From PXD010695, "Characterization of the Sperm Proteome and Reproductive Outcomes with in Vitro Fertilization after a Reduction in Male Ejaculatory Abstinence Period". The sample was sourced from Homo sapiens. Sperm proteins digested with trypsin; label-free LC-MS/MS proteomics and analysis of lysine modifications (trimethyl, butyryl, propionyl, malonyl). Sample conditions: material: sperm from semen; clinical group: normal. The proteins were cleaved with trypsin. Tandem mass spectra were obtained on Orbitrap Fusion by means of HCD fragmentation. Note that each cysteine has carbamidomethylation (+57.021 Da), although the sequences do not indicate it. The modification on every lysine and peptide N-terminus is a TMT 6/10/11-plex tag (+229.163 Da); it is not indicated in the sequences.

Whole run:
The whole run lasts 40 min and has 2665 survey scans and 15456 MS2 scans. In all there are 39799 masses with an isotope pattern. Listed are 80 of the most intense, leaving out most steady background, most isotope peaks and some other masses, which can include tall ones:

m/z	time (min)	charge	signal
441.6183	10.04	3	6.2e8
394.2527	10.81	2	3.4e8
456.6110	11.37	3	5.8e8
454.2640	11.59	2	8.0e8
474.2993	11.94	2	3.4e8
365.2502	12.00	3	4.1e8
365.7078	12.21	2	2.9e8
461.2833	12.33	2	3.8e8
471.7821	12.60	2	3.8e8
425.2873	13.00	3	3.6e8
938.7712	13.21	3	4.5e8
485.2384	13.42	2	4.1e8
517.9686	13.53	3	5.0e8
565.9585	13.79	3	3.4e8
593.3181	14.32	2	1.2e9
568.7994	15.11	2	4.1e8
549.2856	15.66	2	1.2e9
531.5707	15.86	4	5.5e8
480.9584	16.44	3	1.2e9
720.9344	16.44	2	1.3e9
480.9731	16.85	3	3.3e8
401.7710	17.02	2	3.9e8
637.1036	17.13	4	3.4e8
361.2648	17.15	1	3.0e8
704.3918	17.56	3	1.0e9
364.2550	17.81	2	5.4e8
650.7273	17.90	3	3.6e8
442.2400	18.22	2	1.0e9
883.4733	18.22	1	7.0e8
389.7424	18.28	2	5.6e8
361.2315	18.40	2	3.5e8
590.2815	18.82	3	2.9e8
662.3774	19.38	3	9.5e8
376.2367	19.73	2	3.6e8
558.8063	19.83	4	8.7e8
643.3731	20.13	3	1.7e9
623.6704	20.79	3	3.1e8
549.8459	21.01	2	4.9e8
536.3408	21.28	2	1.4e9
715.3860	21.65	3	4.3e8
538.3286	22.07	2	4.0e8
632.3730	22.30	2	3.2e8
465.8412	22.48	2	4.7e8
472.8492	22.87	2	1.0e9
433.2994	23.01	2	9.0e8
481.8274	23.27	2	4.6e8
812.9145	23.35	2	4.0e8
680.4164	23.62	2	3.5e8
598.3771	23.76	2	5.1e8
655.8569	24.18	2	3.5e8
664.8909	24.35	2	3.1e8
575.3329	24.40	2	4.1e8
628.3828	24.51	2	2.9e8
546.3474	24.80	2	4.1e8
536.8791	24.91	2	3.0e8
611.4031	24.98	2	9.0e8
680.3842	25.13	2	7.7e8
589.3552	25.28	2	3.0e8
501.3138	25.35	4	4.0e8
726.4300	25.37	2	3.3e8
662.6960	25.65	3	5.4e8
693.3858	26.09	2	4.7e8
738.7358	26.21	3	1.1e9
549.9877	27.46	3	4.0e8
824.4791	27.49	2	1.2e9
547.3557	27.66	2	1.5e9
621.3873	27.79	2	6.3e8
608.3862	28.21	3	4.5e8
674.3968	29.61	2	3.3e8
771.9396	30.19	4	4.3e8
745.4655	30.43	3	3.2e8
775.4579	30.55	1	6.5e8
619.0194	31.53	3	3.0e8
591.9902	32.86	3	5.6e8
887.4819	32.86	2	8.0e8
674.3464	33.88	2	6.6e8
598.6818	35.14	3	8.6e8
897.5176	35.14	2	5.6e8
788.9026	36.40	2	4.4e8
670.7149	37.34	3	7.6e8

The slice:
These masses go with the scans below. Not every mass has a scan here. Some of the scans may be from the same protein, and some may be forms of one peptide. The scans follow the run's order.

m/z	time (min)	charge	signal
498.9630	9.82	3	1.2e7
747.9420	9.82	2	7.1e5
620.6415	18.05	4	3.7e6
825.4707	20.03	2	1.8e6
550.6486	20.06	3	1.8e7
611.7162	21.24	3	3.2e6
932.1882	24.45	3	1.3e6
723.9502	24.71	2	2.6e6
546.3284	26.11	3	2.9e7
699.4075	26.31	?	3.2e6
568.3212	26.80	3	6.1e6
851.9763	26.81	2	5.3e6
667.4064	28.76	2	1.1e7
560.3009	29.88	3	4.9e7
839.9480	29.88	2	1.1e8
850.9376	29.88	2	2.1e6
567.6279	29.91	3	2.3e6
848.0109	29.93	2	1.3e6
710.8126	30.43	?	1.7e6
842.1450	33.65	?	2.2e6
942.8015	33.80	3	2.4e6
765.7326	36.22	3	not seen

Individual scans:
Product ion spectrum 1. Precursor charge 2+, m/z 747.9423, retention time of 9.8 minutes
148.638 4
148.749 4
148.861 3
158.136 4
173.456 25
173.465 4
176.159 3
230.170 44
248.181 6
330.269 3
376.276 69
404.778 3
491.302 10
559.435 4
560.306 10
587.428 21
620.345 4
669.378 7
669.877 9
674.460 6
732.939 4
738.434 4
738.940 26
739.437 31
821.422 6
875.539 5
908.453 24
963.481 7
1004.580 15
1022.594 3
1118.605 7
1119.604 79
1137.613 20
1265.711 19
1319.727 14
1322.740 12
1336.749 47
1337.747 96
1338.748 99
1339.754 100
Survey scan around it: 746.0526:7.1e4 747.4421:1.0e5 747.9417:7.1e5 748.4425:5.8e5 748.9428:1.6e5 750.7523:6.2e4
Top hit: KSSNEDK, 98%
Fragment annotation:
| m/z | ion |
|---|---|
| 230.17 | whole tag |
| 376.28 | y1 |
| 491.30 | y2 |
| 559.44 | a1 |
| 560.31 | b6++ |
| 587.43 | b1 |
| 620.35 | y3 |
| 674.46 | b2 |
| 738.94 | precursor-H2O++ |
| 739.44 | precursor-H2O++ 13C |
| 821.42 | y5 |
| 875.54 | b4 |
| 908.45 | y6 |
| 1004.58 | b5 |
| 1119.60 | b6 |

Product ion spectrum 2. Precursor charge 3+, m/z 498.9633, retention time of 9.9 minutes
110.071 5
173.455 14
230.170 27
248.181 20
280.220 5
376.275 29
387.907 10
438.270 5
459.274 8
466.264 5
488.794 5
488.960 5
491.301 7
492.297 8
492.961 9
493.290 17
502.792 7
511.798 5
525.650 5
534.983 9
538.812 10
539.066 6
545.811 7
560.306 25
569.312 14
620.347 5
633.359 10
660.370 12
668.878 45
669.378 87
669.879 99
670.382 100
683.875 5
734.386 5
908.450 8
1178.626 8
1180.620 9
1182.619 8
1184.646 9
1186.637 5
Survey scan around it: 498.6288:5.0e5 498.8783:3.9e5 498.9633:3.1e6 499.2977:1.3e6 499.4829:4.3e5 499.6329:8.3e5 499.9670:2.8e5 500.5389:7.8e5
The same neutral mass as scan 1, in a different charge state and at about the same time. Shared peaks include that scan's b6++, y1, y2, y3 and y6.
Top hit: KSSNEDK, 99%
Fragment annotation:
| m/z | ion |
|---|---|
| 230.17 | whole tag |
| 376.28 | y1 |
| 438.27 | b4++ |
| 491.30 | y2 |
| 492.96 | precursor-H2O+++ |
| 493.29 | precursor-NH3+++ |
| 502.79 | b5++ |
| 560.31 | b6++ |
| 620.35 | y3 |
| 734.39 | y4 |
| 908.45 | y6 |

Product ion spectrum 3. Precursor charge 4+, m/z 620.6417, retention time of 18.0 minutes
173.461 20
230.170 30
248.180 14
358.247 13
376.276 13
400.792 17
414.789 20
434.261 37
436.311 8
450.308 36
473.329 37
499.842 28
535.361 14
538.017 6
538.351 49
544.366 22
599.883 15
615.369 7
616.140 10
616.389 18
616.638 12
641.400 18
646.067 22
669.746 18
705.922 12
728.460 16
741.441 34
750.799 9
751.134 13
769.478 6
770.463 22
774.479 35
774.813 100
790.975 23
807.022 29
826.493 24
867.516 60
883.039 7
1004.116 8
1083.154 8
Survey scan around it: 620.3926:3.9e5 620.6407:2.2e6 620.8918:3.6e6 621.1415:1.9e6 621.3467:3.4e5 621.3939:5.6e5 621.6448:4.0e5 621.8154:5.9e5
Top hit: KQLAVAEGKPPEAPK, 99%
Fragment annotation:
| m/z | ion |
|---|---|
| 230.17 | whole tag |
| 358.25 | b2++ |
| 376.28 | y1 |
| 414.79 | b3++ |
| 434.26 | y6++ |
| 450.31 | b4++ |
| 473.33 | y2 |
| 499.84 | b5++ |
| 535.36 | b6++ |
| 538.35 | b9+++ |
| 544.37 | y3 |
| 599.88 | b7++ |
| 615.37 | int. AEGK |
| 616.14 | precursor-H2O++++ |
| 616.39 | precursor-NH3++++ |
| 616.64 | precursor-NH3++++ 13C |
| 641.40 | y8++ |
| 646.07 | b12+++ |
| 669.75 | b13+++ |
| 705.92 | y9++ |
| 741.44 | y10++ |
| 770.46 | y5 |
| 790.98 | y11++ |
| 807.02 | b9++ |
| 826.49 | y12++ |
| 867.52 | y6 |
| 883.04 | y13++ |
| 1004.12 | b13++ |

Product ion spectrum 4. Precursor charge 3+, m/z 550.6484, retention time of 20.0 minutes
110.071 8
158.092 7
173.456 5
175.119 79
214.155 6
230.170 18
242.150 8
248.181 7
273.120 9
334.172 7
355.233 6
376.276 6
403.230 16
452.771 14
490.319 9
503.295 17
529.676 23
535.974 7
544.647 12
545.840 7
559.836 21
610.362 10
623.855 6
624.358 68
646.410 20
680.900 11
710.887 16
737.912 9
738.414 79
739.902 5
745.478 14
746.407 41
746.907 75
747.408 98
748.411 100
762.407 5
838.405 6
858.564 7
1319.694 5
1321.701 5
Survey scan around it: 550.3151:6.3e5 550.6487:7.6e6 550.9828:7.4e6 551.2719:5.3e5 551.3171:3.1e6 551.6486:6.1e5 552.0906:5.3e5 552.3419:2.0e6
Top hit: GKMETLEIDR, 99%
Fragment annotation:
| m/z | ion |
|---|---|
| 158.09 | y1-NH3 |
| 175.12 | y1 |
| 230.17 | whole tag |
| 273.12 | y2-NH3 |
| 403.23 | y3 |
| 452.77 | b4++ |
| 503.30 | b5++ |
| 544.65 | precursor-H2O+++ |
| 559.84 | b6++ |
| 624.36 | b7++ |
| 680.90 | b8++ |
| 738.41 | b9++ |
| 746.41 | y6 |

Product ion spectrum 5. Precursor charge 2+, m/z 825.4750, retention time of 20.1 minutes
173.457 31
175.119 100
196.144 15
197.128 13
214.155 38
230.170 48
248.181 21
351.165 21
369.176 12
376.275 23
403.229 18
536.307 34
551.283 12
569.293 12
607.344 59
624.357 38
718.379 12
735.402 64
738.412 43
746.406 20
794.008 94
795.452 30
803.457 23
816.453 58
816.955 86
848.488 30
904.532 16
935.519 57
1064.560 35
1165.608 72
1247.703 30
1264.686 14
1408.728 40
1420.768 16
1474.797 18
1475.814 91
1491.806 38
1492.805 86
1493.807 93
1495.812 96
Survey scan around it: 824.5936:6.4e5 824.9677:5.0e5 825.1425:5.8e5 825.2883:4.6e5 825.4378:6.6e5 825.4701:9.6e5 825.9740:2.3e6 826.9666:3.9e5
The same neutral mass as scan 4, at another charge and at about the same time. Shared peaks include that scan's b7++, b9++, y1, y3 and y6.
Top hit: GKMETLEIDR, 90%
Fragment annotation:
| m/z | ion |
|---|---|
| 175.12 | y1 |
| 230.17 | whole tag |
| 403.23 | y3 |
| 624.36 | b7++ |
| 738.41 | b9++ |
| 746.41 | y6 |
| 816.96 | precursor-NH3++ |
| 904.53 | b4 |
| 1247.70 | b7 |
| 1475.81 | b9 |

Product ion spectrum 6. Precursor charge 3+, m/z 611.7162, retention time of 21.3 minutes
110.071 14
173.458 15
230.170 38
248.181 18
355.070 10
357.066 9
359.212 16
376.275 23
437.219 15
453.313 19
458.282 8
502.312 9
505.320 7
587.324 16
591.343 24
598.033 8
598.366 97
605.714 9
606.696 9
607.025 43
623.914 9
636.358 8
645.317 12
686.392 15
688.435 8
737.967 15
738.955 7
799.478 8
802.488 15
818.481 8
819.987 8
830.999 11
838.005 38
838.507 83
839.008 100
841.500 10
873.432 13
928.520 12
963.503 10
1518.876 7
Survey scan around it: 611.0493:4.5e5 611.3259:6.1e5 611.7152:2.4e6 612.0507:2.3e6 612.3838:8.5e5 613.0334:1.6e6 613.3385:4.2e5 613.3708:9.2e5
Top hit: EVEVIEATKK, 99%
Fragment annotation:
| m/z | ion |
|---|---|
| 230.17 | whole tag |
| 359.21 | b1 |
| 376.28 | y1 |
| 453.31 | y4++ |
| 458.28 | b2 |
| 587.32 | b3 |
| 605.71 | precursor-H2O+++ |
| 623.91 | y7++ |
| 686.39 | b4 |
| 688.44 | y8++ |
| 737.97 | y9++ |
| 799.48 | b5 |
| 928.52 | b6 |

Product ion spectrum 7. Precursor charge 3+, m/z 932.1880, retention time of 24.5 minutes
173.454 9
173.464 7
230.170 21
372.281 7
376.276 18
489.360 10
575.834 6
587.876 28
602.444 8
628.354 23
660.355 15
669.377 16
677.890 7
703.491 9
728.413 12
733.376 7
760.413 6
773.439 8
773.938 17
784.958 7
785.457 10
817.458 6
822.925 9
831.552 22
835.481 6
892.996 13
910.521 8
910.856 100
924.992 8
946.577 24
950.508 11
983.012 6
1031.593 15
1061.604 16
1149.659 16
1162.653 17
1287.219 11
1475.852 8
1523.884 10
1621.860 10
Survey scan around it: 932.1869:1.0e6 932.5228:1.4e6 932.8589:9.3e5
Top hit: M(ox)IQDGKGDVTITN(deam)DGATILK, 99%
Fragment annotation:
| m/z | ion |
|---|---|
| 230.17 | whole tag |
| 376.28 | y1 |
| 489.36 | y2 |
| 602.44 | y3 |
| 660.36 | b8++ |
| 669.38 | b4-CH4SO |
| 703.49 | y4 |
| 733.38 | b4 |
| 760.41 | b10++ |
| 831.55 | y6 |
| 910.86 | precursor-CH4SO+++ |
| 924.99 | b13++ |
| 946.58 | y7 |
| 1031.59 | y16++ |
| 1061.60 | y8 |
| 1162.65 | y9 |
| 1475.85 | y12 |

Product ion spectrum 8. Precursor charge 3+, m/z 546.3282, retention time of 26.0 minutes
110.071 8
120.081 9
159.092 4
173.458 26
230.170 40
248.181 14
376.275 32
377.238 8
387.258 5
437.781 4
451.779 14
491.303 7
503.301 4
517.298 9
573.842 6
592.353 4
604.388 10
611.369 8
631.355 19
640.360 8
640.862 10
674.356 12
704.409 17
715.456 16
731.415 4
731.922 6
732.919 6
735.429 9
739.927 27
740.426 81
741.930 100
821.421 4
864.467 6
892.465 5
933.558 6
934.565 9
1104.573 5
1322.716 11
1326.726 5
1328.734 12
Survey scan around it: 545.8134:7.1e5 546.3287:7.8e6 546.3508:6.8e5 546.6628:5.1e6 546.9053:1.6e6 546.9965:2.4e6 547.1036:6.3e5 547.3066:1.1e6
Top hit: WKEMLDK, 99%
Fragment annotation:
| m/z | ion |
|---|---|
| 159.09 | imm. W |
| 230.17 | whole tag |
| 376.28 | y1 |
| 387.26 | b2++ |
| 451.78 | b3++ |
| 491.30 | y2 |
| 517.30 | b4++ |
| 573.84 | b5++ |
| 604.39 | y3 |
| 611.37 | y6++ |
| 631.36 | b6++ |
| 735.43 | y4 |
| 864.47 | y5 |

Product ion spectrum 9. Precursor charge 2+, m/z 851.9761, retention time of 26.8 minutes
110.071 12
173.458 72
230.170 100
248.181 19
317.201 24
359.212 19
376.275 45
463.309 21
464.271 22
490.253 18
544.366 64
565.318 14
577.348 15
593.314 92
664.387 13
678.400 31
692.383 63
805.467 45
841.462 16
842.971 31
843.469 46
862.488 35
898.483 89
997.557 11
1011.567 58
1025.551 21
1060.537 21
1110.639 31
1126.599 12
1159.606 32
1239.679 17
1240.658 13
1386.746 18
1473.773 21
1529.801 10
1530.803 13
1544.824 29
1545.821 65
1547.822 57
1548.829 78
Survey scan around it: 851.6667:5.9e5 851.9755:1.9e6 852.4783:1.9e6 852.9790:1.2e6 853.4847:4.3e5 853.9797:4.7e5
Top hit: SFEVLGYTNSK, 99%
Fragment annotation:
| m/z | ion |
|---|---|
| 230.17 | whole tag |
| 317.20 | b1 |
| 376.28 | y1 |
| 463.31 | y2 |
| 464.27 | b2 |
| 565.32 | a3 |
| 577.35 | y3 |
| 593.31 | b3 |
| 664.39 | a4 |
| 678.40 | y4 |
| 692.38 | b4 |
| 805.47 | b5 |
| 841.46 | y5 |
| 842.97 | precursor-H2O++ |
| 843.47 | precursor-NH3++ |
| 862.49 | b6 |
| 898.48 | y6 |
| 997.56 | a7 |
| 1011.57 | y7 |
| 1025.55 | b7 |
| 1110.64 | y8 |
| 1126.60 | b8 |
| 1239.68 | y9 |
| 1386.75 | y10 |

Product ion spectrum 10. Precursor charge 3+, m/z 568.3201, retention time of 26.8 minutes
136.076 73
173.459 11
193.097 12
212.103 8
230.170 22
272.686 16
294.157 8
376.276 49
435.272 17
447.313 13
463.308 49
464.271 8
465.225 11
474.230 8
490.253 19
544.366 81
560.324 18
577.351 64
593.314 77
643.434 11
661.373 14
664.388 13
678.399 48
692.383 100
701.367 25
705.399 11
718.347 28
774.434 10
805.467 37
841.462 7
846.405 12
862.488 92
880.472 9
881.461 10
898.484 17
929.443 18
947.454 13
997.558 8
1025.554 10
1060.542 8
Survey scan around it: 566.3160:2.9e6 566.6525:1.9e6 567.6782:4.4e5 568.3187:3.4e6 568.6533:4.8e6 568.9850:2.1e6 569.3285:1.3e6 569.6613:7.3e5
The same neutral mass as scan 9, at another charge and at about the same time. The peaks in common include that scan's b6, b7, y1, y2, y3, y4, y5 and y6.
Top hit: SFEVLGYTNSK, 99%
Fragment annotation:
| m/z | ion |
|---|---|
| 136.08 | imm. Y |
| 230.17 | whole tag |
| 376.28 | y1 |
| 463.31 | y2 |
| 464.27 | b2 |
| 560.32 | y3-NH3 |
| 577.35 | y3 |
| 593.31 | b3 |
| 661.37 | y4-NH3 |
| 664.39 | a4 |
| 678.40 | y4 |
| 692.38 | b4 |
| 805.47 | b5 |
| 841.46 | y5 |
| 862.49 | b6 |
| 880.47 | y6-H2O |
| 881.46 | y6-NH3 |
| 898.48 | y6 |
| 997.56 | a7 |
| 1025.55 | b7 |
Likely co-fragmented peptide: EMPMQTLVPAK, charge 3, m/z 568.33; its peaks: y2 447.31, b2 490.25, y3 544.37, y4 643.43, b4 718.35, b5 846.41, b6 947.45, b7 1060.54

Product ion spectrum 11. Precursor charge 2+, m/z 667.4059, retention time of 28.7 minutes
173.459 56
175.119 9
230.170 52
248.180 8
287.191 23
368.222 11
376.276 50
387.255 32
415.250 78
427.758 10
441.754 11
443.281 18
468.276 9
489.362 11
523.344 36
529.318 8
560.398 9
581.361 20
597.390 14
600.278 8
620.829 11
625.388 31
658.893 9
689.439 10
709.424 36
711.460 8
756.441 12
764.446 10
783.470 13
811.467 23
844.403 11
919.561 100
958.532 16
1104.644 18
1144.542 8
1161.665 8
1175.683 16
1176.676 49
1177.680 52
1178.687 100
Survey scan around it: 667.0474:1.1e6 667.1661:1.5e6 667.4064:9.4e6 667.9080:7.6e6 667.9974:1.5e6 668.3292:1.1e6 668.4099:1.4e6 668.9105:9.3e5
Top hit: GQPLWFK, 98%
Fragment annotation:
| m/z | ion |
|---|---|
| 230.17 | whole tag |
| 287.19 | b1 |
| 376.28 | y1 |
| 387.26 | a2 |
| 415.25 | b2 |
| 523.34 | y2 |
| 597.39 | a4 |
| 625.39 | b4 |
| 658.89 | precursor-NH3++ |
| 709.42 | y3 |
| 783.47 | a5 |
| 811.47 | b5 |
| 919.56 | y5 |
| 958.53 | b6 |

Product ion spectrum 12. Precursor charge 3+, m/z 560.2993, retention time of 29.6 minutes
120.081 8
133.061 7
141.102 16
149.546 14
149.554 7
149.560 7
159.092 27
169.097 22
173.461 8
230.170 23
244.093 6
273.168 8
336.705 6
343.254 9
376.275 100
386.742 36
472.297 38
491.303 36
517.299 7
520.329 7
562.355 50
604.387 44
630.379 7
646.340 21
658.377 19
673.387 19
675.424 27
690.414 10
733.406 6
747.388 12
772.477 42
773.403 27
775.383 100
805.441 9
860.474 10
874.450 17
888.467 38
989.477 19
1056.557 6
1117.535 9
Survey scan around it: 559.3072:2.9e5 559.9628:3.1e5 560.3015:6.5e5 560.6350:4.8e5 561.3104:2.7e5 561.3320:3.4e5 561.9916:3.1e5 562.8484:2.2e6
Top hit: IEWDTDQWK, 99%
Fragment annotation:
| m/z | ion |
|---|---|
| 159.09 | imm. W |
| 230.17 | whole tag |
| 244.09 | int. DQ |
| 273.17 | y2-NH3++ |
| 343.25 | b1 |
| 376.28 | y1 |
| 472.30 | b2 |
| 562.36 | y2 |
| 630.38 | a3 |
| 658.38 | b3 |
| 673.39 | y3-NH3 |
| 690.41 | y3 |
| 773.40 | b4 |
| 805.44 | y4 |
| 874.45 | b5 |
| 989.48 | b6 |
| 1117.54 | b7 |

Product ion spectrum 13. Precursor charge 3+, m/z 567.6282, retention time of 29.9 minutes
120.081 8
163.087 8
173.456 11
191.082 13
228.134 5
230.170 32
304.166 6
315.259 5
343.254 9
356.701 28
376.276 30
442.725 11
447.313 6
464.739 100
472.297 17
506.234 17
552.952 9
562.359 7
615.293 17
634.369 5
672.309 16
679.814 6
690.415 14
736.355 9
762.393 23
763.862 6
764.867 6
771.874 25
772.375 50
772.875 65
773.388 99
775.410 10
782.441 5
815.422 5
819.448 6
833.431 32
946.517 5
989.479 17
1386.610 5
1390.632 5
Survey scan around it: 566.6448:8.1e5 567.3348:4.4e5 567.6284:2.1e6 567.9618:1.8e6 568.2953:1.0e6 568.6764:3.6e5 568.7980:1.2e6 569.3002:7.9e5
Against scan 12, the neutral mass is about 21.99 Da heavier. The peaks in common include scan 12's b1, b2, y1, y2 and y3.
Top hit: IEWDTDQWK with a sodium ion in place of a proton (+21.982 Da); the site is not settled, 90%
Fragment annotation:
| m/z | ion |
|---|---|
| 230.17 | whole tag |
| 315.26 | a1 |
| 343.25 | b1 |
| 376.28 | y1 |
| 464.74 | y5++ |
| 472.30 | b2 |
| 562.36 | y2 |
| 615.29 | y7++ |
| 679.81 | y8++ |
| 690.42 | y3 |

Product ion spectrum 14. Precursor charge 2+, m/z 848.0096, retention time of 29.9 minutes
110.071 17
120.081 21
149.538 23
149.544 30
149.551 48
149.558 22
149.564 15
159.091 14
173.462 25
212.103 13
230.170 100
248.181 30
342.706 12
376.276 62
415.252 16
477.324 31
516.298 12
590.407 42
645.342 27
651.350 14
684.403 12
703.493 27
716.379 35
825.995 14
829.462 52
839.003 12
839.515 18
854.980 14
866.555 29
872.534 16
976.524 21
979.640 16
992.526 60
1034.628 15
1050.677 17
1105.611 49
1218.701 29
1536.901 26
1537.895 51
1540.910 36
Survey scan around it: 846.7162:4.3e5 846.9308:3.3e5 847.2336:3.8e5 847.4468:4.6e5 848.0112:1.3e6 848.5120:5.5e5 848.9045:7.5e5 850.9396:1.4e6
Top hit: GQTEALYILTK, 99%
Fragment annotation:
| m/z | ion |
|---|---|
| 230.17 | whole tag |
| 376.28 | y1 |
| 415.25 | b2 |
| 477.32 | y2 |
| 516.30 | b3 |
| 590.41 | y3 |
| 645.34 | b4 |
| 703.49 | y4 |
| 716.38 | b5 |
| 829.46 | b6 |
| 839.00 | precursor-H2O++ |
| 866.56 | y5 |
| 979.64 | y6 |
| 992.53 | b7 |
| 1050.68 | y7 |
| 1105.61 | b8 |
| 1218.70 | b9 |

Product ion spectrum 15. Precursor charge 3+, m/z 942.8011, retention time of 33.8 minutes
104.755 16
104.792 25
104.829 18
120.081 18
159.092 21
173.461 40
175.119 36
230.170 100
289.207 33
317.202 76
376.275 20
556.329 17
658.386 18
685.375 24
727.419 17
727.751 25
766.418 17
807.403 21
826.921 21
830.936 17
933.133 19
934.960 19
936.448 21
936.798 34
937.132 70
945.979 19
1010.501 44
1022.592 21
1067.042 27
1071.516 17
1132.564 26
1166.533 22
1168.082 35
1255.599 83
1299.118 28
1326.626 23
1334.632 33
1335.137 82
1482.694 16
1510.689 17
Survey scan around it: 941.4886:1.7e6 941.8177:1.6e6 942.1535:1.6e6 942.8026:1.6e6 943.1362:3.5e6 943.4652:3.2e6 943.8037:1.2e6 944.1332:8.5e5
Top hit: SPAAECLSEKETEELMAWMR, 99%
Fragment annotation:
| m/z | ion |
|---|---|
| 159.09 | imm. W |
| 175.12 | y1 |
| 230.17 | whole tag |
| 289.21 | a1 |
| 317.20 | b1 |
| 556.33 | b4 |
| 685.38 | b5 |
| 766.42 | b10++ |
| 807.40 | y6 |
| 826.92 | y11++ |
| 830.94 | b11++ |
| 934.96 | y13++ |
| 936.45 | y7 |
| 936.80 | precursor-H2O+++ |
| 937.13 | precursor-NH3+++ |
| 945.98 | b13++ |
| 1010.50 | b14++ |
| 1067.04 | b15++ |
| 1071.52 | y15++ |
| 1132.56 | b16++ |
| 1166.53 | y9 |
| 1168.08 | b17++ |
| 1255.60 | y19++ |

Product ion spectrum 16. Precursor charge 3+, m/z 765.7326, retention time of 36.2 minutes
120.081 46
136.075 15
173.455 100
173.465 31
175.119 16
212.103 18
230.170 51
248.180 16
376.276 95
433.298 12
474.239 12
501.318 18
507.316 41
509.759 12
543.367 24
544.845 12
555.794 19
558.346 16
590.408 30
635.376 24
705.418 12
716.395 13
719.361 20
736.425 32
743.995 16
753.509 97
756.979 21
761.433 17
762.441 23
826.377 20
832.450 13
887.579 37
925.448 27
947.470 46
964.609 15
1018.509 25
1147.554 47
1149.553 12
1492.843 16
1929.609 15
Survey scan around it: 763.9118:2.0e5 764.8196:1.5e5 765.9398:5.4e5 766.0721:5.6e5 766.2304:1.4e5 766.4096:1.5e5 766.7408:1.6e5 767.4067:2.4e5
Top hit: CLTDLDAEIDALTQMK, 90%
Fragment annotation:
| m/z | ion |
|---|---|
| 230.17 | whole tag |
| 376.28 | y1 |
| 474.24 | int. LTQM |
| 507.32 | y2 |
| 635.38 | y3 |
| 719.36 | b4 |
| 736.43 | y4 |
| 832.45 | b5 |
| 947.47 | b6 |
| 1018.51 | b7 |
| 1147.55 | b8 |

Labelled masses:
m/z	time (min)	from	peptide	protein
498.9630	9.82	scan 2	KSSNEDK	LRRC37A2 (or a close relative)
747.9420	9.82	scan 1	KSSNEDK	LRRC37A2 (or a close relative)
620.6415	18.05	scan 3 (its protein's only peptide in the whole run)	KQLAVAEGKPPEAPK	MARS1 (rests on one peptide)
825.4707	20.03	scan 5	GKMETLEIDR	TEKT2
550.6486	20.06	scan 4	GKMETLEIDR	TEKT2
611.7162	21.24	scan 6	EVEVIEATKK	TEKT2
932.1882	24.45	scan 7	M(ox)IQDGKGDVTITN(deam)DGATILK	CCT4
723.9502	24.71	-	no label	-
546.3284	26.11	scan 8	WKEMLDK	TEKT2
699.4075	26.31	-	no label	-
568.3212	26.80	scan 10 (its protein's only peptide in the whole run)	SFEVLGYTNSK	CFAP251 (rests on one peptide)
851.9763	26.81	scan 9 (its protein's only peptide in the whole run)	SFEVLGYTNSK	CFAP251 (rests on one peptide)
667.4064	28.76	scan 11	GQPLWFK	LRRC37A2 (or a close relative)
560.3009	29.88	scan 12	IEWDTDQWK	LRRC37A2 (or a close relative)
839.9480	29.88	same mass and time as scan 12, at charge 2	IEWDTDQWK	LRRC37A2 (or a close relative)
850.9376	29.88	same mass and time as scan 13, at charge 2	IEWDTDQWK, carrying a sodium ion in place of a proton (+21.982 Da) at an undetermined site	LRRC37A2 (or a close relative)
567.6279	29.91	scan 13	IEWDTDQWK, carrying a sodium ion in place of a proton (+21.982 Da) at an undetermined site	LRRC37A2 (or a close relative)
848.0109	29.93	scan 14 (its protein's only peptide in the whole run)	GQTEALYILTK	BBS5 (rests on one peptide)
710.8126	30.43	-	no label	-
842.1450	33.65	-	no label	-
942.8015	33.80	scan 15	SPAAECLSEKETEELMAWMR	TRAP1
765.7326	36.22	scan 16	CLTDLDAEIDALTQMK	TEKT2

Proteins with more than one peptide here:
- Scans 1, 2, 11, 12 and 13: 3 peptides of Leucine-rich repeat-containing protein 37A2 (LRRC37A2, A6NM11). These scans cover residues 1539-1547, 1645-1651 and 1672-1678 of its 1700 residues. Each could also come from a close relative.
- Scans 4, 5, 6, 8 and 16: 4 peptides of Tektin-2 (TEKT2, Q9UIF3). These scans cover residues 74-96, 140-149 and 178-187 of its 430 residues.